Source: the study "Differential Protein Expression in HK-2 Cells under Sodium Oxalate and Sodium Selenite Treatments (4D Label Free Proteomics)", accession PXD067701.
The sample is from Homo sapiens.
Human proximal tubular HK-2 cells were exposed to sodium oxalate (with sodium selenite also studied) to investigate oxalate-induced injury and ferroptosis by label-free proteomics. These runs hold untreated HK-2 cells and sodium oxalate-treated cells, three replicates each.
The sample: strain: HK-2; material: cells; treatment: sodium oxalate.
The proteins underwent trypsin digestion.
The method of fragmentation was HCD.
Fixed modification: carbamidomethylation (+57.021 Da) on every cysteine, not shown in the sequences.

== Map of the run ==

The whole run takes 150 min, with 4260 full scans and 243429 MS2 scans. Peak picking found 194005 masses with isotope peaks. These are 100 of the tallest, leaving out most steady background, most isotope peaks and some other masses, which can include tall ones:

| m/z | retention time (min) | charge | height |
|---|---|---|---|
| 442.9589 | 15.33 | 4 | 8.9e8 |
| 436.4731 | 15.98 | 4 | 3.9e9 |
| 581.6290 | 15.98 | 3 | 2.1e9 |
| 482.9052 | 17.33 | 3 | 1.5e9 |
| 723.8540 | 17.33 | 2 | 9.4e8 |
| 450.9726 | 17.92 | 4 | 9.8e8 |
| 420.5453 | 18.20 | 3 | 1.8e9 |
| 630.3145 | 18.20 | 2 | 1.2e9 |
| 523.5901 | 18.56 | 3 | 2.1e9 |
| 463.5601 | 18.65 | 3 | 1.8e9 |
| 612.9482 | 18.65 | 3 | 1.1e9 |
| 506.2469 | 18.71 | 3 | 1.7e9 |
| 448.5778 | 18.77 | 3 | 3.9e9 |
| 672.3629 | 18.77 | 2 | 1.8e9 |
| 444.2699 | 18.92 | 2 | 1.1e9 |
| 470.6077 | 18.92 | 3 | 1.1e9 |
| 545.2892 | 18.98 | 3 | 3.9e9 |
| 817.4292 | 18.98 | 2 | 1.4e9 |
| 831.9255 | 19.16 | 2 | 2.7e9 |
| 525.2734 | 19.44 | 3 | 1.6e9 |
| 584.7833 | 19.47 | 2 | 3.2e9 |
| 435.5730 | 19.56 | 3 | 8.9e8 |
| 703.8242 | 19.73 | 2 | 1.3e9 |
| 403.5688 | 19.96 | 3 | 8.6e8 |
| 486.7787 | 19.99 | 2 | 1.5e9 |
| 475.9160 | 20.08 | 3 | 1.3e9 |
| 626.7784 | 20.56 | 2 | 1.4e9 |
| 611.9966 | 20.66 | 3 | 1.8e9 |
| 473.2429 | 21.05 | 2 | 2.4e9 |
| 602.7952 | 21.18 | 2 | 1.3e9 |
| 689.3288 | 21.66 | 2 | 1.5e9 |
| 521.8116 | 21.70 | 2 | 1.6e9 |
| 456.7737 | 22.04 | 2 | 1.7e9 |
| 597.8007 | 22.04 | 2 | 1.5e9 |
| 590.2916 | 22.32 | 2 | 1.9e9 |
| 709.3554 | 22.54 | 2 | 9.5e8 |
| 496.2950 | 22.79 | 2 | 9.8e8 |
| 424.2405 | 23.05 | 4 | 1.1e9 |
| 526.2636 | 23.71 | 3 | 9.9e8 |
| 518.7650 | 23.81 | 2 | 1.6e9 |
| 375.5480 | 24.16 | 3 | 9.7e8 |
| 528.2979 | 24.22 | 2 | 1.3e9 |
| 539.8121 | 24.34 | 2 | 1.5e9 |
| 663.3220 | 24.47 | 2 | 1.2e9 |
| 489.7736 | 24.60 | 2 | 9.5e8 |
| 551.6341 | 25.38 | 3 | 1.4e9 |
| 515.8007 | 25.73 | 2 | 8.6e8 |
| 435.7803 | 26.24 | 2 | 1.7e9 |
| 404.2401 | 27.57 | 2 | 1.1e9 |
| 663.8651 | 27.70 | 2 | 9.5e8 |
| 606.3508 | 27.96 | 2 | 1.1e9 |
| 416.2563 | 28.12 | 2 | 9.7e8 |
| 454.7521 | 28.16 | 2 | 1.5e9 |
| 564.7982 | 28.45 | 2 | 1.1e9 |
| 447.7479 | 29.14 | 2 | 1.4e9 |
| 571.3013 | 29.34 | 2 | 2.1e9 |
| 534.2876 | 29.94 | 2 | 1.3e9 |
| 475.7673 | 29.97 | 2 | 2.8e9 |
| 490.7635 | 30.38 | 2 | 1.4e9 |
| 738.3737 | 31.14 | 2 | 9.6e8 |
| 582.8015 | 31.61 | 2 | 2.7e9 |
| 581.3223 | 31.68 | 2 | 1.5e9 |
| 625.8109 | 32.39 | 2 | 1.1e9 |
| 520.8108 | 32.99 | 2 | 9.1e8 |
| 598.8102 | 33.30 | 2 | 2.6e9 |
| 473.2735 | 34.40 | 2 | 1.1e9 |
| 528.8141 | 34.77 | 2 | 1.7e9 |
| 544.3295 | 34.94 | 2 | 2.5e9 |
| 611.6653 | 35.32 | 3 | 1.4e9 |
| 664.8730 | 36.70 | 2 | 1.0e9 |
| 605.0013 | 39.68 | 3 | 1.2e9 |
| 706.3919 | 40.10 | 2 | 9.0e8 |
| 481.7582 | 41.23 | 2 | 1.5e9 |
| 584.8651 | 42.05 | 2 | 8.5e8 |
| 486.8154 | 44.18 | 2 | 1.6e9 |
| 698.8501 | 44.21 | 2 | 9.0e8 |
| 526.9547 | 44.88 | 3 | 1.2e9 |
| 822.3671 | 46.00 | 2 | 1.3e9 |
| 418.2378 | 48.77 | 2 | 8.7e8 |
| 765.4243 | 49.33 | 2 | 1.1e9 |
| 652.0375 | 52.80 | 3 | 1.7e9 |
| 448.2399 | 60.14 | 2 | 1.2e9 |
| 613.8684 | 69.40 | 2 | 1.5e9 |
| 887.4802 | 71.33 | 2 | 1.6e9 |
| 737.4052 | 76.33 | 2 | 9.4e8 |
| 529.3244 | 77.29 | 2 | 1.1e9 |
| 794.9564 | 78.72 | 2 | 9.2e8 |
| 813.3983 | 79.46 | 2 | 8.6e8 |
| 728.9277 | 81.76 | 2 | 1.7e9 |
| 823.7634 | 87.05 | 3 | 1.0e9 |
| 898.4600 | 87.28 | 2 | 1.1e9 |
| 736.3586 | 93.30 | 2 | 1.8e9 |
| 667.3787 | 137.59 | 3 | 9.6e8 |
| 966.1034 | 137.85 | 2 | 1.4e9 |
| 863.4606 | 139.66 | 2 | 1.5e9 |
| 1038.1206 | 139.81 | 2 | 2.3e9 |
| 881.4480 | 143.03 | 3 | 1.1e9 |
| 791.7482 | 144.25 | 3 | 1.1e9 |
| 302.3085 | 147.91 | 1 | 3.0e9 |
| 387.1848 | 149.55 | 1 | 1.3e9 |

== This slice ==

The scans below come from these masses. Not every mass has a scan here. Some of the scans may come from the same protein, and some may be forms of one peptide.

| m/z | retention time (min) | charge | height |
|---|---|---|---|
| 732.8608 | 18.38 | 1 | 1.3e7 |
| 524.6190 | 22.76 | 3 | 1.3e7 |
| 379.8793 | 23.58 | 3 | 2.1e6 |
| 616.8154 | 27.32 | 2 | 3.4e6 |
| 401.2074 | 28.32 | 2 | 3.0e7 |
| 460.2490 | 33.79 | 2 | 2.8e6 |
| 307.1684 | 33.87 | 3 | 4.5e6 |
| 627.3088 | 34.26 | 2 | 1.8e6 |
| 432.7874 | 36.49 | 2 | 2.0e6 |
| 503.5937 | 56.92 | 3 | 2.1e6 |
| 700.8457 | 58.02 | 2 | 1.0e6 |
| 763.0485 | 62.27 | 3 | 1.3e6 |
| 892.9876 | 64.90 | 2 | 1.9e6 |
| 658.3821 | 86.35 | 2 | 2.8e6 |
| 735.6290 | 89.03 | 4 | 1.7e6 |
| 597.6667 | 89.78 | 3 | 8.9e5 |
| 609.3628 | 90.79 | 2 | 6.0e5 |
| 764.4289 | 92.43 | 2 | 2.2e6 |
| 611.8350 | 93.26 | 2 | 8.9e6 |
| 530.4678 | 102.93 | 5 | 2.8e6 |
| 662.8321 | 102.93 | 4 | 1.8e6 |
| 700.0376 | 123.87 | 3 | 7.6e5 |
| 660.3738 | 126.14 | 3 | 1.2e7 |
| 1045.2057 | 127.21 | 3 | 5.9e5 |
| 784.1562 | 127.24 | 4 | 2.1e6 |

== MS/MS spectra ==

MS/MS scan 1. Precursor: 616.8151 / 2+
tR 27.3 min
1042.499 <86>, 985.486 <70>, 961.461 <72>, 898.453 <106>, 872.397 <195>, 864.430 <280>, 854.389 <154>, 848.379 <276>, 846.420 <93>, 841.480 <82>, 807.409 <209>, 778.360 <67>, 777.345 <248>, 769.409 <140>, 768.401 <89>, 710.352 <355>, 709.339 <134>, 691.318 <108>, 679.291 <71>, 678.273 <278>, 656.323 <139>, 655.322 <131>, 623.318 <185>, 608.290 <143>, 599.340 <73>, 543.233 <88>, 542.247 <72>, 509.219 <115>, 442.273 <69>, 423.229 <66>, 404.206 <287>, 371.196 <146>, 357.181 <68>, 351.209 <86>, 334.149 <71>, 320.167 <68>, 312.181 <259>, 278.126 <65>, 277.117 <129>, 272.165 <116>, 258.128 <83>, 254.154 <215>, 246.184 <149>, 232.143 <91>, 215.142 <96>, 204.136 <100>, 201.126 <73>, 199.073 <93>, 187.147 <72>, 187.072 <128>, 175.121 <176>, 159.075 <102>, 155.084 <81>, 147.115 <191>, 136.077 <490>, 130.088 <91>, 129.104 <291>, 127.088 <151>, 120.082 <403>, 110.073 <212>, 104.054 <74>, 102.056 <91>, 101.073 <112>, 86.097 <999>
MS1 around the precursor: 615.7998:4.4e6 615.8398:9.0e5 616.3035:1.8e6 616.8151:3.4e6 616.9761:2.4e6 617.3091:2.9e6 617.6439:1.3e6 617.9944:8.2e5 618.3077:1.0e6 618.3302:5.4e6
Ions assigned: 86.097 = imm L/I, 678.273 = y6, 848.379 = y8, 777.345 = y7, 254.154 = b3-H2O, 175.121 = y1, 272.165 = b3, 159.075 = b2, 232.143 = y2, 961.461 = y9
Best match: GTLLAVGCNDGR [0.99]
Source protein: Retinoblastoma-binding protein 5 (RBBP5, Q15291)

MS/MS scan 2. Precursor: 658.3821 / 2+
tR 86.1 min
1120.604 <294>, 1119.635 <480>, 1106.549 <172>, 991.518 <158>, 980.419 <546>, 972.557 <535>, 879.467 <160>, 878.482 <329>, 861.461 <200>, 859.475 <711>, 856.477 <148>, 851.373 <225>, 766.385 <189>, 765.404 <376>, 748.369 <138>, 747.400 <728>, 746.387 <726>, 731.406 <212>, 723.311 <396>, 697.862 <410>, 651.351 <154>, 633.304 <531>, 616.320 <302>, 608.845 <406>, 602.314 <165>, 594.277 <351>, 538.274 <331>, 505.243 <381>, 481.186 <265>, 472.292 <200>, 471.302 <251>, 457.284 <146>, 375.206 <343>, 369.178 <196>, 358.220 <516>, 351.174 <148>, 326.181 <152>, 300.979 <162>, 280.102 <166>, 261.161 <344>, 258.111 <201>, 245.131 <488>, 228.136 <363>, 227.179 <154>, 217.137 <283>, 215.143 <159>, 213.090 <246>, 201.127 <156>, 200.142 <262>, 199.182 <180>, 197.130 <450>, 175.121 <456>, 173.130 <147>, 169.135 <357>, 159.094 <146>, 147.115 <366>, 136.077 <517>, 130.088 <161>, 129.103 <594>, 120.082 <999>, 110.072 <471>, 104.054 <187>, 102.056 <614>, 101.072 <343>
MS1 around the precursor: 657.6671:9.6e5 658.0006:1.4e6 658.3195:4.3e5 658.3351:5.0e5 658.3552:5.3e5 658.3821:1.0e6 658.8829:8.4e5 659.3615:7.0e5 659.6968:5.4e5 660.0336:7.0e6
Ions assigned: 120.082 = imm F, 746.387 = y7, 859.475 = y8, 972.557 = y9, 633.304 = y6, 1119.635 = y10, 175.121 = y1, 197.130 = b2, 608.845 = y11++, 505.243 = y5, 169.135 = a2, 101.072 = imm Q, 471.302 = int(PFLL), 457.284 = b4
Best match: VPFLLLQGSADR [0.99]
Source protein: Monoglyceride lipase (MGLL, Q99685)

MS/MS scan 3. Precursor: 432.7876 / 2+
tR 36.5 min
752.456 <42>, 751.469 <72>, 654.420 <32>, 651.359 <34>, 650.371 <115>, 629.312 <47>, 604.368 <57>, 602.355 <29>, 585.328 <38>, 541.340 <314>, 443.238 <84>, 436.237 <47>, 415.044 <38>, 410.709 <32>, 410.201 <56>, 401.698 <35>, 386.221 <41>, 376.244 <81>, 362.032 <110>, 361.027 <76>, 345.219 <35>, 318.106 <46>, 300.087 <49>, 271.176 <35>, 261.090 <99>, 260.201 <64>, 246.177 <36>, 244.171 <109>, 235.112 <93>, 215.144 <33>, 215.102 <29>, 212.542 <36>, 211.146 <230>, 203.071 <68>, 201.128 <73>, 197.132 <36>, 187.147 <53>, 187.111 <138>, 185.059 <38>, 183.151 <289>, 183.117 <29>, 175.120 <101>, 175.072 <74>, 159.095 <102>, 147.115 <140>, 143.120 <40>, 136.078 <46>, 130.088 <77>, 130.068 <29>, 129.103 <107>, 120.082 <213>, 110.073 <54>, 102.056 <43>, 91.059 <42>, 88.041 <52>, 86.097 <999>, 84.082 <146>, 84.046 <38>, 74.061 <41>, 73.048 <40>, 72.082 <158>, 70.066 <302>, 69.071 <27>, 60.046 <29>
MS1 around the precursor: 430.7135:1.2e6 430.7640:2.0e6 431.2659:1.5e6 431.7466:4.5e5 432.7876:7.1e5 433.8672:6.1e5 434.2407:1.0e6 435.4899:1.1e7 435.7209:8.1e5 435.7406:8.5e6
Ions assigned: 86.097 = imm L/I, 541.340 = y5, 70.066 = imm P, 183.151 = a2, 211.146 = b2, 72.082 = imm V, 84.082 = imm K-NH3, 147.115 = y1, 244.171 = y2, 129.103 = y1-H2O, 376.244 = y7++, 130.088 = y1-NH3, 751.469 = y7, 74.061 = imm T, 197.132 = int(PV), 271.176 = y5++, 345.219 = y3, 654.420 = y6
Best match: IPIPVTPK [0.95]
Source protein: Argininosuccinate synthase (ASS1, P00966)

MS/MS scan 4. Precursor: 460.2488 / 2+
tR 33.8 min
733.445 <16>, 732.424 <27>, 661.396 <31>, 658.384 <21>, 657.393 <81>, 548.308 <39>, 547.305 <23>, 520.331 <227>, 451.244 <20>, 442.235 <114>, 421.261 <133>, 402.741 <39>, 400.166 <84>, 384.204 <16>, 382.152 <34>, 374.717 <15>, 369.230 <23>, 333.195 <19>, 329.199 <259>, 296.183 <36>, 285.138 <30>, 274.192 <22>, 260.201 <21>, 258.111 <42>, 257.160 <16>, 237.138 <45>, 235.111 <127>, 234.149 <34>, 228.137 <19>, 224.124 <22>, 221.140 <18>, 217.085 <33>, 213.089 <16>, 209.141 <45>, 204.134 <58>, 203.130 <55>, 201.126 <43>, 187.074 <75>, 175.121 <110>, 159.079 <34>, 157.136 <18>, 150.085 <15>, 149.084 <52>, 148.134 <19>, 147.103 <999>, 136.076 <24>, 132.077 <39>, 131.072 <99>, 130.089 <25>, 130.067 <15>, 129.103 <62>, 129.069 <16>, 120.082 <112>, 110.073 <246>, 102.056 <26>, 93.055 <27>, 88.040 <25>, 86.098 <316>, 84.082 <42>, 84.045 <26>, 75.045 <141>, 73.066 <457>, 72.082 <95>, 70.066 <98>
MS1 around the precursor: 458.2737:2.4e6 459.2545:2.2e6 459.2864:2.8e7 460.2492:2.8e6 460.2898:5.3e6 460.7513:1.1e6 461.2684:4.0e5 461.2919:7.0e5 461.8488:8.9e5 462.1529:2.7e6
Ions assigned: 329.199 = y5++, 110.073 = imm H, 520.331 = y4, 421.261 = y3, 235.111 = a2, 120.082 = imm F, 175.121 = y1, 72.082 = imm V, 400.166 = b3, 657.393 = y5, 382.152 = b3-H2O, 88.040 = a1, 274.192 = y2, 451.244 = parent-H2O++
Best match: DFHVFVR [0.98]
Source protein: Monoglyceride lipase (MGLL, Q99685)

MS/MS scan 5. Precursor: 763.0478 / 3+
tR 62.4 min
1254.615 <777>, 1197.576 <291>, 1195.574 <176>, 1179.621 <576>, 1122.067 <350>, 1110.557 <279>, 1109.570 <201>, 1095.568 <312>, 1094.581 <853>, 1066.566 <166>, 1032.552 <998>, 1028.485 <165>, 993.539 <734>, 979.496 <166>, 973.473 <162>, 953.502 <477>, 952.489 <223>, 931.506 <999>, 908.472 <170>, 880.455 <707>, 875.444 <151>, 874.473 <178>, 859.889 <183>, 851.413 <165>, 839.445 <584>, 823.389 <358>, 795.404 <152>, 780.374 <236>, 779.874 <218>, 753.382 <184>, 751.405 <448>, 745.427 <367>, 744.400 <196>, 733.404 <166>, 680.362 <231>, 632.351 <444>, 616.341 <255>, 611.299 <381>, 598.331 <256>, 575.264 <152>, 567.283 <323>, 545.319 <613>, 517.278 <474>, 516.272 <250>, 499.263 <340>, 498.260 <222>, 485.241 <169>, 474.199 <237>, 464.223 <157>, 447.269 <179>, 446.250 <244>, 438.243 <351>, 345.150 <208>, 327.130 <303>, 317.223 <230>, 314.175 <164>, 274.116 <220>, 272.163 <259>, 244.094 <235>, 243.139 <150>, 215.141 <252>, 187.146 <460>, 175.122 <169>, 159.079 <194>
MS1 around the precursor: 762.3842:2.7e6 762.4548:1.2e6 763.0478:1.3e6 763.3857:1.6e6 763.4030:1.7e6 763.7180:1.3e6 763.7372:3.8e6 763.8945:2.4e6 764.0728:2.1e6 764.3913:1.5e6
Ions assigned: 187.146 = a2, 215.141 = b2, 780.374 = y14++ isotope, 779.874 = y14++, 859.889 = y15++, 1195.574 = y11, 175.122 = y1, 979.496 = y9, 1028.485 = y18-NH3++, 851.413 = y7
Best match: TLQLLCPEHSEGAAYLEEAR [0.90]
Source protein: Histone-lysine N-methyltransferase 2D (KMT2D, O14686)

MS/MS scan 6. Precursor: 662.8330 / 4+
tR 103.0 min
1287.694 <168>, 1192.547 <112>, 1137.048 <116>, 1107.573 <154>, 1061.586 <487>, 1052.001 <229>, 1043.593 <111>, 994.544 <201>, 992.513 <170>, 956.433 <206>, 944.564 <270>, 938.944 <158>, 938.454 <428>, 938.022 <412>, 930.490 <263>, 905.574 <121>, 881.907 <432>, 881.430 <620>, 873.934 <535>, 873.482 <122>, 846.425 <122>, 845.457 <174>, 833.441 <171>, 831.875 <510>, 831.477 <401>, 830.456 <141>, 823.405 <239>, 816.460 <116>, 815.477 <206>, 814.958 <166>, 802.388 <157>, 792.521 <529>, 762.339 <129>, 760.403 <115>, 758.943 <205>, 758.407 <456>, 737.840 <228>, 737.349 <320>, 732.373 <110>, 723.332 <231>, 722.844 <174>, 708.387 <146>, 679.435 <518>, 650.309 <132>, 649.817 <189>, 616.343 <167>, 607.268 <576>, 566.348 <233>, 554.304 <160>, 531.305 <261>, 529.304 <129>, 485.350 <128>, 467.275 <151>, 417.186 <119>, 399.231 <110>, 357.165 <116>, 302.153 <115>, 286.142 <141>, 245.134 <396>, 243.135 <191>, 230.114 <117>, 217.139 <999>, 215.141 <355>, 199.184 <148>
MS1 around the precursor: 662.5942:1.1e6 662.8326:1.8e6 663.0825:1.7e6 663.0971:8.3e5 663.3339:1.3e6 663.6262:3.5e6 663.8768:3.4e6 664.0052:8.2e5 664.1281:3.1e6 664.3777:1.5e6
Ions assigned: 217.139 = a2, 831.875 = y15++, 245.134 = b2, 1052.001 = y19++, 956.433 = y9, 762.339 = y7, 1137.048 = y21++, 1192.547 = y11
Best match: MLMGLDLLVFAHDHVGHGQSEGER [0.90]
Source protein: Monoglyceride lipase (MGLL, Q99685)
Probably mixed in: RPNVVLLLTDDQDEVLGGMTPLKK (4+), giving 467.275 = b4, 831.477 = y8, 944.564 = y9, 1287.694 = y12

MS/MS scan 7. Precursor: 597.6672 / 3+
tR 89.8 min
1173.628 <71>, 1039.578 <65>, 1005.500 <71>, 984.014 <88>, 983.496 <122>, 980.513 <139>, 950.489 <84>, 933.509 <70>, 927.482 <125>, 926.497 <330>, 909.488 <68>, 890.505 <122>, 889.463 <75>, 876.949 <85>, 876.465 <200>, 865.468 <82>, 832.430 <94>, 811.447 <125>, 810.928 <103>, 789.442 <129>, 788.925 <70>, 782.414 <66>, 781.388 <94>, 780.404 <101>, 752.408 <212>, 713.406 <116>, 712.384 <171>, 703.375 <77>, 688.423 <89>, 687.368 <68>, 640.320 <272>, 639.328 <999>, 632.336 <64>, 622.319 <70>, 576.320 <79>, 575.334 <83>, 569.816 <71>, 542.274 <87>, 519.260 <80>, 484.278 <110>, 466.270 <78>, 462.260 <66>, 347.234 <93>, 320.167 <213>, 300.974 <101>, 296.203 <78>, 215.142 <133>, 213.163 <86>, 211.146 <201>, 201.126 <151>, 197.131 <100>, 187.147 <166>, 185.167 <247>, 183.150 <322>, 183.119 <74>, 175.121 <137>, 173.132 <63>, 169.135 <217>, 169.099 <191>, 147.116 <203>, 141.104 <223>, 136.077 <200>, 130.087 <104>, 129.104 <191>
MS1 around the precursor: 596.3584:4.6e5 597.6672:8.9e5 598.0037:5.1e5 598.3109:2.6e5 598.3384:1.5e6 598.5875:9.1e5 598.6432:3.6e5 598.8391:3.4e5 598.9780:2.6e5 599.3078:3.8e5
Ions assigned: 639.328 = y5, 926.497 = b9, 169.135 = a2, 320.167 = y5++, 752.408 = y6, 712.384 = b7, 980.513 = y8, 175.121 = y1, 811.447 = b8, 484.278 = b5, 197.131 = b2, 542.274 = y4, 466.270 = b5-H2O, 788.925 = y14-H2O++, 1039.578 = b10
Best match: PVSSIIDVDILPETHR [0.99]
Source protein: Partitioning defective 6 homolog beta (PARD6B, Q9BYG5)

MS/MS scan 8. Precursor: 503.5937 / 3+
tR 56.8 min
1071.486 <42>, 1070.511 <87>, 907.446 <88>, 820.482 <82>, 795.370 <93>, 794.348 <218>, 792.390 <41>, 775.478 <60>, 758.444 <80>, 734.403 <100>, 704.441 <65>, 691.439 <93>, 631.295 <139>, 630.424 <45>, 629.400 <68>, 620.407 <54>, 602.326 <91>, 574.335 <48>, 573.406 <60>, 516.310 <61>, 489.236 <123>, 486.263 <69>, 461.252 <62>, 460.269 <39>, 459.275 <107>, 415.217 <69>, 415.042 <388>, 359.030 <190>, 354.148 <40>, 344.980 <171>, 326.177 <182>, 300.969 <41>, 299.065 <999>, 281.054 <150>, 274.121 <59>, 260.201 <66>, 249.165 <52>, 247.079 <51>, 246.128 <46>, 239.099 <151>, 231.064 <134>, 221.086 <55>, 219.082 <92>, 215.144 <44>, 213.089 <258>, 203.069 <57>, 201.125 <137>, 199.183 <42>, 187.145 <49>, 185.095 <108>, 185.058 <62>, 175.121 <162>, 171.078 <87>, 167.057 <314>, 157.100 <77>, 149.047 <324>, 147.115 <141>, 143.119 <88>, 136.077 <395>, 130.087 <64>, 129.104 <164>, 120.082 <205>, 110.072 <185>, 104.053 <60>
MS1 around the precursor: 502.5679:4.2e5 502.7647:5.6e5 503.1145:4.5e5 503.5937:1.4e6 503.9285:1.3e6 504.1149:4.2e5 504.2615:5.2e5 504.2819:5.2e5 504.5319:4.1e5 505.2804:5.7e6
Ions assigned: 136.077 = imm Y, 110.072 = imm H, 326.177 = b3, 129.104 = y1-H2O, 147.115 = y1, 631.295 = y5, 602.326 = b5, 907.446 = y7, 1070.511 = y8, 415.217 = y3, 130.087 = y1-NH3, 104.053 = imm M, 354.148 = int(TDH)
Best match: IPDIYIYTDHMK [0.95]
Source protein: RNA 3'-terminal phosphate cyclase-like protein (RCL1, Q9Y2P8)

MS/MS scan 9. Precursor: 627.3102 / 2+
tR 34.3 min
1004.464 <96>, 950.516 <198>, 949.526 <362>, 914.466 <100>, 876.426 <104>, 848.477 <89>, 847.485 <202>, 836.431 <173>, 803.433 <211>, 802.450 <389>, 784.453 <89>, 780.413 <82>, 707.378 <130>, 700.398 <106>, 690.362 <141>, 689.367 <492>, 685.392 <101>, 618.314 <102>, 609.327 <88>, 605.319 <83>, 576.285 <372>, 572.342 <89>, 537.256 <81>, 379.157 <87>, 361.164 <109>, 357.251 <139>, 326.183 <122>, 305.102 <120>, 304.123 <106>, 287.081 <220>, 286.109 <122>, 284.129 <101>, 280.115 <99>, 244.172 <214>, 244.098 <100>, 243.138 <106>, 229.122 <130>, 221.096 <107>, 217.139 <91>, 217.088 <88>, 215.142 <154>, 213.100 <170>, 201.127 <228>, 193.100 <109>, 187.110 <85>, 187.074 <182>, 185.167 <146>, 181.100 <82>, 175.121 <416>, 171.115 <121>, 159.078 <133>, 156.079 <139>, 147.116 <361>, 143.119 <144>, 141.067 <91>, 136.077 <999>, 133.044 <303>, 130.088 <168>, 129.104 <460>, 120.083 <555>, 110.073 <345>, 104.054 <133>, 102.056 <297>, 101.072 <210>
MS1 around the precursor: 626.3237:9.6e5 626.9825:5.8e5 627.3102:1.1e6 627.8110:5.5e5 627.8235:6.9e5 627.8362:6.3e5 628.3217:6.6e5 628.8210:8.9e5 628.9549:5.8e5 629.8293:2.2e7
Ions assigned: 120.083 = imm F, 689.367 = y6, 175.121 = y1, 802.450 = y7, 576.285 = y5, 949.526 = y8, 133.044 = imm C(cam), 287.081 = b3-H2O, 618.314 = parent-H2O++, 784.453 = y7-H2O
Best match: GSCFLINTADR [0.99]
Source protein: Retinoblastoma-binding protein 5 (RBBP5, Q15291)

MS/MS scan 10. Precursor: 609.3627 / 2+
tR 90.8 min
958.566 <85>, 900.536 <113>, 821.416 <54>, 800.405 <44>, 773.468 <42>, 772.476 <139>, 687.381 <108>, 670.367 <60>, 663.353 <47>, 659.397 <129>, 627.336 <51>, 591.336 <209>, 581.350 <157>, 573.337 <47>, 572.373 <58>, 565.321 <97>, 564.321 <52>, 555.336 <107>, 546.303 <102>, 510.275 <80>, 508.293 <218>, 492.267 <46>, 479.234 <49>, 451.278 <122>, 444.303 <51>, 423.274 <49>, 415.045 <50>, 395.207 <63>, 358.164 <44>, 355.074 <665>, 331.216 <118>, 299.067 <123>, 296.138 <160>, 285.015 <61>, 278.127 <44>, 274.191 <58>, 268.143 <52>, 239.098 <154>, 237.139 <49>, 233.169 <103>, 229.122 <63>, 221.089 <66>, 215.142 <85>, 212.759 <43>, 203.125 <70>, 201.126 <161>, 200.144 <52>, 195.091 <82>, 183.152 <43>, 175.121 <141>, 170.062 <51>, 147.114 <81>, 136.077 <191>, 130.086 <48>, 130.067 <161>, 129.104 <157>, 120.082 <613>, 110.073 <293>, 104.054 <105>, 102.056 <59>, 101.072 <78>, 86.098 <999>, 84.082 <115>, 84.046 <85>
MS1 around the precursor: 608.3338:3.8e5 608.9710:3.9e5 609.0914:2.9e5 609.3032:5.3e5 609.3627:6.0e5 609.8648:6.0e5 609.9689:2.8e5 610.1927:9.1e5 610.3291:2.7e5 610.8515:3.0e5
Ions assigned: 86.098 = imm L/I, 120.082 = imm F, 175.121 = y1, 772.476 = y7, 659.397 = y6, 900.536 = y8, 546.303 = y5, 84.046 = imm Q-NH3, 101.072 = imm Q
Best match: FGIQLLNAVSR [0.85]; or other [0.15]
Source protein: Monoglyceride lipase (MGLL, Q99685)

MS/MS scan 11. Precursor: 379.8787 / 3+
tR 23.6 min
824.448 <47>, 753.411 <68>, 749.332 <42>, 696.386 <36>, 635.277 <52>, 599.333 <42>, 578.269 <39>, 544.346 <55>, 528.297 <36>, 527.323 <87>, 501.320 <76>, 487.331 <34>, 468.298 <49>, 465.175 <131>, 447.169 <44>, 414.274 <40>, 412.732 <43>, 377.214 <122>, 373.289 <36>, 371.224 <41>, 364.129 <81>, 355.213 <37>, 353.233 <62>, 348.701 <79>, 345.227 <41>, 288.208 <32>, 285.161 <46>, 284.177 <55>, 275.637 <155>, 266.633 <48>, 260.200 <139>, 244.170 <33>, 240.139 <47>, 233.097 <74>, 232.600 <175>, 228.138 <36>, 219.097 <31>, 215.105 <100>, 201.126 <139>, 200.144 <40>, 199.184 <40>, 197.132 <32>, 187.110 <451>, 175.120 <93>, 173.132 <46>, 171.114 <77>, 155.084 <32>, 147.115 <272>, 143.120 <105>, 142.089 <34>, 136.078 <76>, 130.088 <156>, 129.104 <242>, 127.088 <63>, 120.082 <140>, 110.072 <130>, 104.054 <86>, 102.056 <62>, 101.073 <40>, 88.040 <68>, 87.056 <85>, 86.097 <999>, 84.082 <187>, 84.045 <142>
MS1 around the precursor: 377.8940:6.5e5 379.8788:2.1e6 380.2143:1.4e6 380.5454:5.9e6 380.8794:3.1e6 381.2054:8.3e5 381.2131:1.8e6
Ions assigned: 86.097 = imm L/I, 187.110 = a2, 147.115 = y1, 129.104 = y1-H2O, 84.082 = imm K-NH3, 130.088 = y1-NH3, 110.072 = imm H, 377.214 = y7++, 143.120 = int(VA-CO), 215.105 = b2, 104.054 = imm M, 348.701 = y6++, 171.114 = int(VA), 88.040 = a1, 753.411 = y7, 127.088 = int(GP-CO), 284.177 = y2, 468.298 = y4, 824.448 = y8, 412.732 = y8++, 599.333 = y5, 355.213 = y3, 228.138 = int(VAG), 696.386 = y6, 155.084 = int(GP)
Best match: DVVAGPMLAHK [0.99]
Source protein: Dihydrolipoyl dehydrogenase, mitochondrial (DLD, P09622)

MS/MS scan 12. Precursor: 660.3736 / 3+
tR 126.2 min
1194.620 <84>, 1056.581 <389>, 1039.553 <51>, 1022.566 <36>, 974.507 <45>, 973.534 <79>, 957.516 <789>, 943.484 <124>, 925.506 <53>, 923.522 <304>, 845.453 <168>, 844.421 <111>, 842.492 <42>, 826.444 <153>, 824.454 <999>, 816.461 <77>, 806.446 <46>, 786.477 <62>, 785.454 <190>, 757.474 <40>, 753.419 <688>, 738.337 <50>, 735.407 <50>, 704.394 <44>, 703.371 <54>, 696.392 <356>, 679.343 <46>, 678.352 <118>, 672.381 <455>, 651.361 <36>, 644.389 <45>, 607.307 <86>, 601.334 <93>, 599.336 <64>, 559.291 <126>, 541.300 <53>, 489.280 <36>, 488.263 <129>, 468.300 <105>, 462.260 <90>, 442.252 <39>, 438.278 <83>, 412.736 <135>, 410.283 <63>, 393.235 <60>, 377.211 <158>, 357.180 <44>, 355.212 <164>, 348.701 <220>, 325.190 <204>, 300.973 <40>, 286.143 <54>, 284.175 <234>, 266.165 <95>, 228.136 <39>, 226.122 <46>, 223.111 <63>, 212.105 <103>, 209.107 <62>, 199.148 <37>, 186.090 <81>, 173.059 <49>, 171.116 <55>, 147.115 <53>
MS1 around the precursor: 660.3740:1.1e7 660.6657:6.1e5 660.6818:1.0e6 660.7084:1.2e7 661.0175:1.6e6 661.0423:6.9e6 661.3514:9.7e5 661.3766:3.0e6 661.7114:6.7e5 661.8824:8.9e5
Compared with scan 11, this peptide measures about 841.48 Da heavier. Shared peaks include scan 11's y4, y5, y6, y6++, y7, y7++, y8 and y8++. Shifted by that mass: that scan's b2 to 1056.581 (b10 here).
Ions assigned: 824.454 = y8, 957.516 = b9, 753.419 = y7, 672.381 = b6, 1056.581 = b10, 696.392 = y6, 923.522 = y9, 284.175 = y2, 348.701 = y6++, 325.190 = b3, 785.454 = b7, 355.212 = y3, 377.211 = y7++, 412.736 = y8++, 559.291 = int(PNIYA), 468.300 = y4, 212.105 = int(PN), 266.165 = y2-H2O, 601.334 = b5, 462.260 = y9++, 1194.620 = y12, 438.278 = b4, 599.336 = y5, 410.283 = a4, 209.107 = int(AH), 171.116 = int(IG), 286.143 = int(IGD), 147.115 = y1, 1039.553 = b10-NH3, 173.059 = int(GD), 226.122 = int(AGP), 357.180 = int(AIGD), 842.492 = b8, 228.136 = int(NI), 199.148 = int(VV)
Best match: IPNIYAIGDVVAGPMLAHK [0.95]
Source protein: Dihydrolipoyl dehydrogenase, mitochondrial (DLD, P09622)

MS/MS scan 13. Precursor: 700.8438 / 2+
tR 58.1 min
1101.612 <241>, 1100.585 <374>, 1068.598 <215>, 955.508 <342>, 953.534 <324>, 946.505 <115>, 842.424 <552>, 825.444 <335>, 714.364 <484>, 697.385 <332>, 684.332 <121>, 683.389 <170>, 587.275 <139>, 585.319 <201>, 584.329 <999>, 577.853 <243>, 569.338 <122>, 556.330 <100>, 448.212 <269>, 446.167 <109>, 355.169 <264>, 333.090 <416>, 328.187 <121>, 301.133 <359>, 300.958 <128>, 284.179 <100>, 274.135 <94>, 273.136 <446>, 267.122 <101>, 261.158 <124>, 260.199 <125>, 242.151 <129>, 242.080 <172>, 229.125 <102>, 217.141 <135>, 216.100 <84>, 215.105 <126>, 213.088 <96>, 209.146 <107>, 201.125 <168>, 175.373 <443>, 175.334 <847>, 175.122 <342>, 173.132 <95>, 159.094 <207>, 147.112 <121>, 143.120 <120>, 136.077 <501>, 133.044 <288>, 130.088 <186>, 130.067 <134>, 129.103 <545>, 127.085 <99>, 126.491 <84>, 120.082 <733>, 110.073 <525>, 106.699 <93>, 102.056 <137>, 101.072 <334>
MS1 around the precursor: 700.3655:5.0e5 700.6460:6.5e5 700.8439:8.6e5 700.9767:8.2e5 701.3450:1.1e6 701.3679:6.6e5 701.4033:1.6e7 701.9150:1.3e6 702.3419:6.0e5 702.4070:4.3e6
Ions assigned: 120.082 = imm F, 842.424 = y7, 136.077 = imm Y, 714.364 = y6, 333.090 = b3, 955.508 = y8, 175.122 = y1, 101.072 = imm Q, 133.044 = imm C(cam), 1068.598 = y9
Best match: DGCLLQGTFYAR [0.85]; or other [0.15]
Source protein: UBX domain-containing protein 6 (UBXN6, Q9BZV1)

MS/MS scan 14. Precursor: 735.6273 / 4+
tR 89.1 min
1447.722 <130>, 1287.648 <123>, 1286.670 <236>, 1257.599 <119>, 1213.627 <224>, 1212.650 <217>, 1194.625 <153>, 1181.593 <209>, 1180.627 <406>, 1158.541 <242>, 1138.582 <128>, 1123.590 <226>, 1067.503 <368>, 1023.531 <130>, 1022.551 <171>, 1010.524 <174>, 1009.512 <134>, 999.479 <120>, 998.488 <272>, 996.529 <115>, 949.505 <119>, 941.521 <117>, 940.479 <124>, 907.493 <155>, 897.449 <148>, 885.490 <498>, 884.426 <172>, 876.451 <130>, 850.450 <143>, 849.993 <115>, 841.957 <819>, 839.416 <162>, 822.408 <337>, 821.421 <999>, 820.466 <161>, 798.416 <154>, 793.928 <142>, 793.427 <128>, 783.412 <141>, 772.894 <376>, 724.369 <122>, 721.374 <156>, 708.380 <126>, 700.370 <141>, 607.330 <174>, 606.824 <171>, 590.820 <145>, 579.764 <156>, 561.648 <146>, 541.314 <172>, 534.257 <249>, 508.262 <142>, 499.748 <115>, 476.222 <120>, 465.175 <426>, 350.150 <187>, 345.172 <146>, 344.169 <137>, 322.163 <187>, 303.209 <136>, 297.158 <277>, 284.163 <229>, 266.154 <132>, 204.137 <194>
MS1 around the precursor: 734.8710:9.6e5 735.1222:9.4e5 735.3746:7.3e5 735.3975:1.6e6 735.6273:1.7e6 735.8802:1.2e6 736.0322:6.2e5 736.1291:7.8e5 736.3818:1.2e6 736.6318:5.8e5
Ions assigned: 841.957 = y15++, 885.490 = y8, 1067.503 = b20-H2O++, 998.488 = b10, 1158.541 = y20-H2O++, 1286.670 = y11, 284.163 = int(VPS), 1123.590 = y10, 1181.593 = b22-H2O++, 204.137 = y2, 884.426 = b9, 1022.551 = y9, 579.764 = b11++, 721.374 = b8, 561.648 = y15+++, 793.928 = y14++ isotope, 700.370 = y12++, 303.209 = y3, 266.154 = int(VPS-H2O), 793.427 = y14++, 1257.599 = b12, 499.748 = b10++
Best match: AGGAVHIDYNCVPSVIYTHPEVAWVGK [0.90]
Source protein: Dihydrolipoyl dehydrogenase, mitochondrial (DLD, P09622)

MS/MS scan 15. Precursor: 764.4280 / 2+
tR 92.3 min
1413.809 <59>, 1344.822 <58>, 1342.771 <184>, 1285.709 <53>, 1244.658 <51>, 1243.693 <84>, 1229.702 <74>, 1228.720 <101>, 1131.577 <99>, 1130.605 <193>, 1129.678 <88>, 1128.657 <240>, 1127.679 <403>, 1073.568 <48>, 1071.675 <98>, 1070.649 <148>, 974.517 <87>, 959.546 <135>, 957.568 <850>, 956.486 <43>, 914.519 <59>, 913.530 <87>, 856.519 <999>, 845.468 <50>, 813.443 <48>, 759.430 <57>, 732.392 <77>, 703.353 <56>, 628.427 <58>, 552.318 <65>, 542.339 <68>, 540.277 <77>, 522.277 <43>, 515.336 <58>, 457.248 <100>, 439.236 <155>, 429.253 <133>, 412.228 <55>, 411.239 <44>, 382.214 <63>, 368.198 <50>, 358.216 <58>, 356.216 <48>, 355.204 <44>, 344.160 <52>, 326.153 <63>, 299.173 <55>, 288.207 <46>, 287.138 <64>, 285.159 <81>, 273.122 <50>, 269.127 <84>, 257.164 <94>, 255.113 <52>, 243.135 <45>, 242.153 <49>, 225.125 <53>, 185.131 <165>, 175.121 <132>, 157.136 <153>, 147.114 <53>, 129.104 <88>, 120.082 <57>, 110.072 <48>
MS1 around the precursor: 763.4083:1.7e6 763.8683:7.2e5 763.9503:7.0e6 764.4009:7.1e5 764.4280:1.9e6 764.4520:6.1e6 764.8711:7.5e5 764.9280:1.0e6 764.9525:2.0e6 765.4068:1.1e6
Ions assigned: 1130.605 = y10, 1342.771 = y12, 175.121 = y1, 257.164 = a4, 974.517 = y8, 1243.693 = y11, 285.159 = b4, 732.392 = y6, 845.468 = y7
Best match: GAGVIGVELGSVWQR [0.90]
Source protein: Dihydrolipoyl dehydrogenase, mitochondrial (DLD, P09622)

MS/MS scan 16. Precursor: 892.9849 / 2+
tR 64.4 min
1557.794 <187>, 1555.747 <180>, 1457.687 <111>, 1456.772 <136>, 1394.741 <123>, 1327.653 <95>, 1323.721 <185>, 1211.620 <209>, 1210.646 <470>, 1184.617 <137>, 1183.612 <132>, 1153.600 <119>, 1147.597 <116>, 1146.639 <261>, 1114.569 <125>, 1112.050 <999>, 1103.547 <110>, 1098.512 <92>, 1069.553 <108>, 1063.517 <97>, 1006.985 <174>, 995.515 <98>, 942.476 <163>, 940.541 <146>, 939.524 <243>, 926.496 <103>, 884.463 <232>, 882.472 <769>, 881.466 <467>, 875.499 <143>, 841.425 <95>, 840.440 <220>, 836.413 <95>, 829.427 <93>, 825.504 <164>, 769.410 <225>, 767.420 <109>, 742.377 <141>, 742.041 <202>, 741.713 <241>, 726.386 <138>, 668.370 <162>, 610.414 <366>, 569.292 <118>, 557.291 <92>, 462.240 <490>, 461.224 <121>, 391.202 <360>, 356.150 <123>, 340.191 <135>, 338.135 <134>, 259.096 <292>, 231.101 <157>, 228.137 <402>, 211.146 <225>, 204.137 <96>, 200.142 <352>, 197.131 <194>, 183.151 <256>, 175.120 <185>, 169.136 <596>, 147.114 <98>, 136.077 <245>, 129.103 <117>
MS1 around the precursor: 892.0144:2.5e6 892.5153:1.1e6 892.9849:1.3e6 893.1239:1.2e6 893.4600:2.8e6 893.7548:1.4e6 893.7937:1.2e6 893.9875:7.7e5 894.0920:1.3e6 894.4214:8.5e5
Ions assigned: 462.240 = b4, 1210.646 = y12, 228.137 = b2, 391.202 = b3, 200.142 = a2, 1146.639 = y12-CH4SO, 136.077 = imm Y, 939.524 = y9, 884.463 = parent-NH3++, 769.410 = y7, 840.440 = y8, 1557.794 = y15, 1323.721 = y13, 1394.741 = y14, 1153.600 = y11, 129.103 = y1-H2O, 147.114 = y1, 829.427 = b8-NH3
Best match: NIYAIGDVVAGPM(ox)LAHK [0.95]
Source protein: Dihydrolipoyl dehydrogenase, mitochondrial (DLD, P09622)

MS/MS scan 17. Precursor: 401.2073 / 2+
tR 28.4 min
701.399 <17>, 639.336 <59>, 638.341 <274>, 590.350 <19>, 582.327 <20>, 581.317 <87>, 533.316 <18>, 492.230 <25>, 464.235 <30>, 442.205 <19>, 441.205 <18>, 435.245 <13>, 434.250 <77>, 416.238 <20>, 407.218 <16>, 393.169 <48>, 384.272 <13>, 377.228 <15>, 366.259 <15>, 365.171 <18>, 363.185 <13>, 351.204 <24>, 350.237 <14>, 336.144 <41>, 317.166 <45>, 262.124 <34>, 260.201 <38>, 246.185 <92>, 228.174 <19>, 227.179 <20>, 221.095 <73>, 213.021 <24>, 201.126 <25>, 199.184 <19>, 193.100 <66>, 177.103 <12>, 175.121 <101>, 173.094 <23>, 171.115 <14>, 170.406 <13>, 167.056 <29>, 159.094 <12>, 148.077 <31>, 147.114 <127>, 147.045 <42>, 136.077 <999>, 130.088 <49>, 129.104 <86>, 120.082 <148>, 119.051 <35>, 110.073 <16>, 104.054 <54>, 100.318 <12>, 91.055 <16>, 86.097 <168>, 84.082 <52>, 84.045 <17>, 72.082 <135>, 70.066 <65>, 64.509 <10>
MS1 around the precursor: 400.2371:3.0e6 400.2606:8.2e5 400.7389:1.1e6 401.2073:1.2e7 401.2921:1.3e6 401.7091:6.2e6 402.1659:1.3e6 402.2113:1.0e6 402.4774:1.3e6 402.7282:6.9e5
Ions assigned: 136.077 = imm Y, 638.341 = y6, 120.082 = imm F, 72.082 = imm V, 147.114 = y1, 246.185 = y2, 581.317 = y5, 129.104 = y1-H2O, 434.250 = y4, 221.095 = b2, 193.100 = a2, 104.054 = imm M, 84.082 = imm K-NH3, 130.088 = y1-NH3, 336.144 = int(FGM), 262.124 = int(GFG), 416.238 = y4-H2O, 228.174 = y2-H2O, 377.228 = y3
Best match: YGFGMVK [0.99]
Source protein: Non-selective voltage-gated ion channel VDAC3 (VDAC3, Q9Y277)

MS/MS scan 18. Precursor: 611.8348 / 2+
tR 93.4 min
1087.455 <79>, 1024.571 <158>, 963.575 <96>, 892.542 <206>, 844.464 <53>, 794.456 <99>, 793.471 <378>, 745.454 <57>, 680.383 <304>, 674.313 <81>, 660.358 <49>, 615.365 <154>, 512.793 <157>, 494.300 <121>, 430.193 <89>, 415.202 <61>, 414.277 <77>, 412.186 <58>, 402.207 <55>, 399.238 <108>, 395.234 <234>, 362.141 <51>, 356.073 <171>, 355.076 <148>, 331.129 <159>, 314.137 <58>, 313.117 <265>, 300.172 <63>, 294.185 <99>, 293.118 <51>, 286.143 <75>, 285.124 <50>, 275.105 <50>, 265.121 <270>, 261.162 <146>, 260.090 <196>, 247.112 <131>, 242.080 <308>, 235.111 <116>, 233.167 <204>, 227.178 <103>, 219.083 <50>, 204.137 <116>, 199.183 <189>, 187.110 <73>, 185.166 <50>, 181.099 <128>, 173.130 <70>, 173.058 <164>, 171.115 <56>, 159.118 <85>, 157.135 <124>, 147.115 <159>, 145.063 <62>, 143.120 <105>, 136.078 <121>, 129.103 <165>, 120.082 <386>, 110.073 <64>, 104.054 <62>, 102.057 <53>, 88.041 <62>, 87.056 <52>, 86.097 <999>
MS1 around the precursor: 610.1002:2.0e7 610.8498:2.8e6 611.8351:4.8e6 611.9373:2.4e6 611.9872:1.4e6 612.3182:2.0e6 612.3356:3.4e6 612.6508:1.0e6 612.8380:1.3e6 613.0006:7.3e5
Ions assigned: 86.097 = imm L/I, 120.082 = imm F, 793.471 = y6, 242.080 = b3-H2O, 680.383 = y5, 313.117 = b4-H2O, 395.234 = y3, 892.542 = y7, 260.090 = b3, 129.103 = y1-H2O, 173.058 = b2, 147.115 = y1, 331.129 = b4, 494.300 = y4, 143.120 = int(AV-CO), 294.185 = y2, 963.575 = y8, 430.193 = b5, 300.172 = int(IW), 145.063 = a2, 88.041 = a1, 412.186 = b5-H2O, 171.115 = int(AV)
Best match: DGSAVIWVTFK [0.99]
Source protein: Coactosin-like protein (COTL1, Q14019)

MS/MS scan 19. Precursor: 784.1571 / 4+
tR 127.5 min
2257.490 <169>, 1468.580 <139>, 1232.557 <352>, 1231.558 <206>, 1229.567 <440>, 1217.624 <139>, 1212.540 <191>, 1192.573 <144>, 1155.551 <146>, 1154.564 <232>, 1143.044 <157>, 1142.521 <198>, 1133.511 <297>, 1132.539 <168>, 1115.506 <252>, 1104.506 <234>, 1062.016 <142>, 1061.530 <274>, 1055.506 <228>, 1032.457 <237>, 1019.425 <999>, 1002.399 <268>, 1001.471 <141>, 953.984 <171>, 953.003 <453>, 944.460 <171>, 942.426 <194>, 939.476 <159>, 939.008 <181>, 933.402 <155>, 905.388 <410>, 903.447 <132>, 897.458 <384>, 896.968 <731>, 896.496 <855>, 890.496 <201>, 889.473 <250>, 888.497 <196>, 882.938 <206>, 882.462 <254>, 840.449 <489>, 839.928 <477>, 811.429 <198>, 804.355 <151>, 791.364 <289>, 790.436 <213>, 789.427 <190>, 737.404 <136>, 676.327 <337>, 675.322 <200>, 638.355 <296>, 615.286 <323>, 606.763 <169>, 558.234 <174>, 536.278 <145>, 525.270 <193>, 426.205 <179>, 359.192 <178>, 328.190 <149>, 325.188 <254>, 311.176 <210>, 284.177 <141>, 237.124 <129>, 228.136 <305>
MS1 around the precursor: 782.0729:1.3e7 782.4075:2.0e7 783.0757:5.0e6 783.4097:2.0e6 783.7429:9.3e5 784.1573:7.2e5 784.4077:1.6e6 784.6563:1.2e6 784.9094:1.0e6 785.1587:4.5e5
Ions assigned: 1019.425 = y8, 839.928 = b16++, 953.003 = b18++, 1229.567 = y10, 905.388 = y7, 615.286 = y10++, 1133.511 = y20-H2O++, 638.355 = b6, 1002.399 = y8-NH3, 325.188 = b3, 882.938 = y15++, 890.496 = b9-NH3, 1142.521 = y20++, 525.270 = int(PNVDV), 1212.540 = y10-NH3, 558.234 = y9-NH3++, 606.763 = y10-NH3++, 939.476 = y16++, 328.190 = int(DVL), 284.177 = y2
Best match: IPNVDVLVGYADIHGDLLPINNDDNYHK [0.90]
Source protein: Partitioning defective 6 homolog beta (PARD6B, Q9BYG5)

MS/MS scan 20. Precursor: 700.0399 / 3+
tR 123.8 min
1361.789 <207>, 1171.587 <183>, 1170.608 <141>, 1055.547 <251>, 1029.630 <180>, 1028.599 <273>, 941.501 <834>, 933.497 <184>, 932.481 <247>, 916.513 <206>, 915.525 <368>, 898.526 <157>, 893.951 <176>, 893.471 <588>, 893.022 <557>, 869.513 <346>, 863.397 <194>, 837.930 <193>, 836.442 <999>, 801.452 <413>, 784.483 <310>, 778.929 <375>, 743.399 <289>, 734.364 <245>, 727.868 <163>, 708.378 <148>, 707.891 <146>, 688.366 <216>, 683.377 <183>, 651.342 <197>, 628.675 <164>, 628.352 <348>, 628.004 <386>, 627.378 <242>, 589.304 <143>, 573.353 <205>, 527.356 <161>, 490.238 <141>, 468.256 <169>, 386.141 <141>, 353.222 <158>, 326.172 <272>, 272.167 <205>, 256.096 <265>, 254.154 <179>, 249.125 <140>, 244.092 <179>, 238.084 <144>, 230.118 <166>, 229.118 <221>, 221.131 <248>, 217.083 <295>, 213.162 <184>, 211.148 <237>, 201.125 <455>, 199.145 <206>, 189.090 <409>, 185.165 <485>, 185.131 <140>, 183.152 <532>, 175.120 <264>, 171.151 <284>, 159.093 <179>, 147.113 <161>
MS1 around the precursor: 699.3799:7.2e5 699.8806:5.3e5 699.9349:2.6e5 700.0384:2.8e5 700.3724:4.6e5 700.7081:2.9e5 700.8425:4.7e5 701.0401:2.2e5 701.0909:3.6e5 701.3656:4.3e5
Ions assigned: 836.442 = y14++, 941.501 = y16++, 801.452 = y6, 189.090 = a2, 628.004 = y16+++, 778.929 = y13++, 217.083 = b2, 743.399 = y12++, 326.172 = int(PLD), 175.120 = y1, 932.481 = y16-H2O++, 688.366 = y5, 573.353 = y4, 651.342 = y10++, 1171.587 = y9-NH3, 707.891 = y11++
Best match: SEPLDAAIIEEELDELRR [0.99]
Source protein: Nesprin-1 (SYNE1, Q8NF91)

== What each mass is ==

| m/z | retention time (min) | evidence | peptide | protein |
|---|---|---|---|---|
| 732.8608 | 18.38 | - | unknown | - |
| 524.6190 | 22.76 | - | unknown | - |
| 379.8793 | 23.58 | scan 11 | DVVAGPMLAHK | DLD |
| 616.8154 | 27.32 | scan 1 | GTLLAVGCNDGR | RBBP5 |
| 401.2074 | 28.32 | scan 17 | YGFGMVK | VDAC3 |
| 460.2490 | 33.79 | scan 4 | DFHVFVR | MGLL |
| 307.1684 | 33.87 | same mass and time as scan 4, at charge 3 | DFHVFVR | MGLL |
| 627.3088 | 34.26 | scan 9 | GSCFLINTADR | RBBP5 |
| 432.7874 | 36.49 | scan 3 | IPIPVTPK | ASS1 |
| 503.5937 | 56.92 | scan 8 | IPDIYIYTDHMK | RCL1 |
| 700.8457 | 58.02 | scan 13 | DGCLLQGTFYAR | UBXN6 |
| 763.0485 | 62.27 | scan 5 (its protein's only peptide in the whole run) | TLQLLCPEHSEGAAYLEEAR | KMT2D (rests on one peptide) |
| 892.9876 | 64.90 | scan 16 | NIYAIGDVVAGPM(ox)LAHK | DLD |
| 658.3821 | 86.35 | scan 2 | VPFLLLQGSADR | MGLL |
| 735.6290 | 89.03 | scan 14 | AGGAVHIDYNCVPSVIYTHPEVAWVGK | DLD |
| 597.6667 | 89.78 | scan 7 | PVSSIIDVDILPETHR | PARD6B |
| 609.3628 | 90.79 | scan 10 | FGIQLLNAVSR | MGLL |
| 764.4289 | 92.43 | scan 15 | GAGVIGVELGSVWQR | DLD |
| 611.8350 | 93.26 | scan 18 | DGSAVIWVTFK | COTL1 |
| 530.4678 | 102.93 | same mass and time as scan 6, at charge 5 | MLMGLDLLVFAHDHVGHGQSEGER | MGLL |
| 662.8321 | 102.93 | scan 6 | MLMGLDLLVFAHDHVGHGQSEGER | MGLL |
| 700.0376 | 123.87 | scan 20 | SEPLDAAIIEEELDELRR | SYNE1 |
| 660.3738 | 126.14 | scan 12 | IPNIYAIGDVVAGPMLAHK | DLD |
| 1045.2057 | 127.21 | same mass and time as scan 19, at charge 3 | IPNVDVLVGYADIHGDLLPINNDDNYHK | PARD6B |
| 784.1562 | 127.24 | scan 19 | IPNVDVLVGYADIHGDLLPINNDDNYHK | PARD6B |

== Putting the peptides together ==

- Scans 1 and 9: 2 peptides of Retinoblastoma-binding protein 5 (RBBP5, Q15291). These scans cover residues 36-47 and 210-220 of its 538 residues.
- Scans 2, 4, 6 and 10: 4 peptides of Monoglyceride lipase (MGLL, Q99685). These scans cover residues 64-87, 92-98, 209-219 and 229-240 of its 303 residues.
- Scans 7 and 19: 2 peptides of Partitioning defective 6 homolog beta (PARD6B, Q9BYG5). These scans cover residues 53-80 and 141-156 of its 372 residues.
- Scans 11, 12, 14, 15 and 16: 5 peptides of Dihydrolipoyl dehydrogenase, mitochondrial (DLD, P09622). These scans cover residues 220-234, 347-365 and 378-404 of its 509 residues.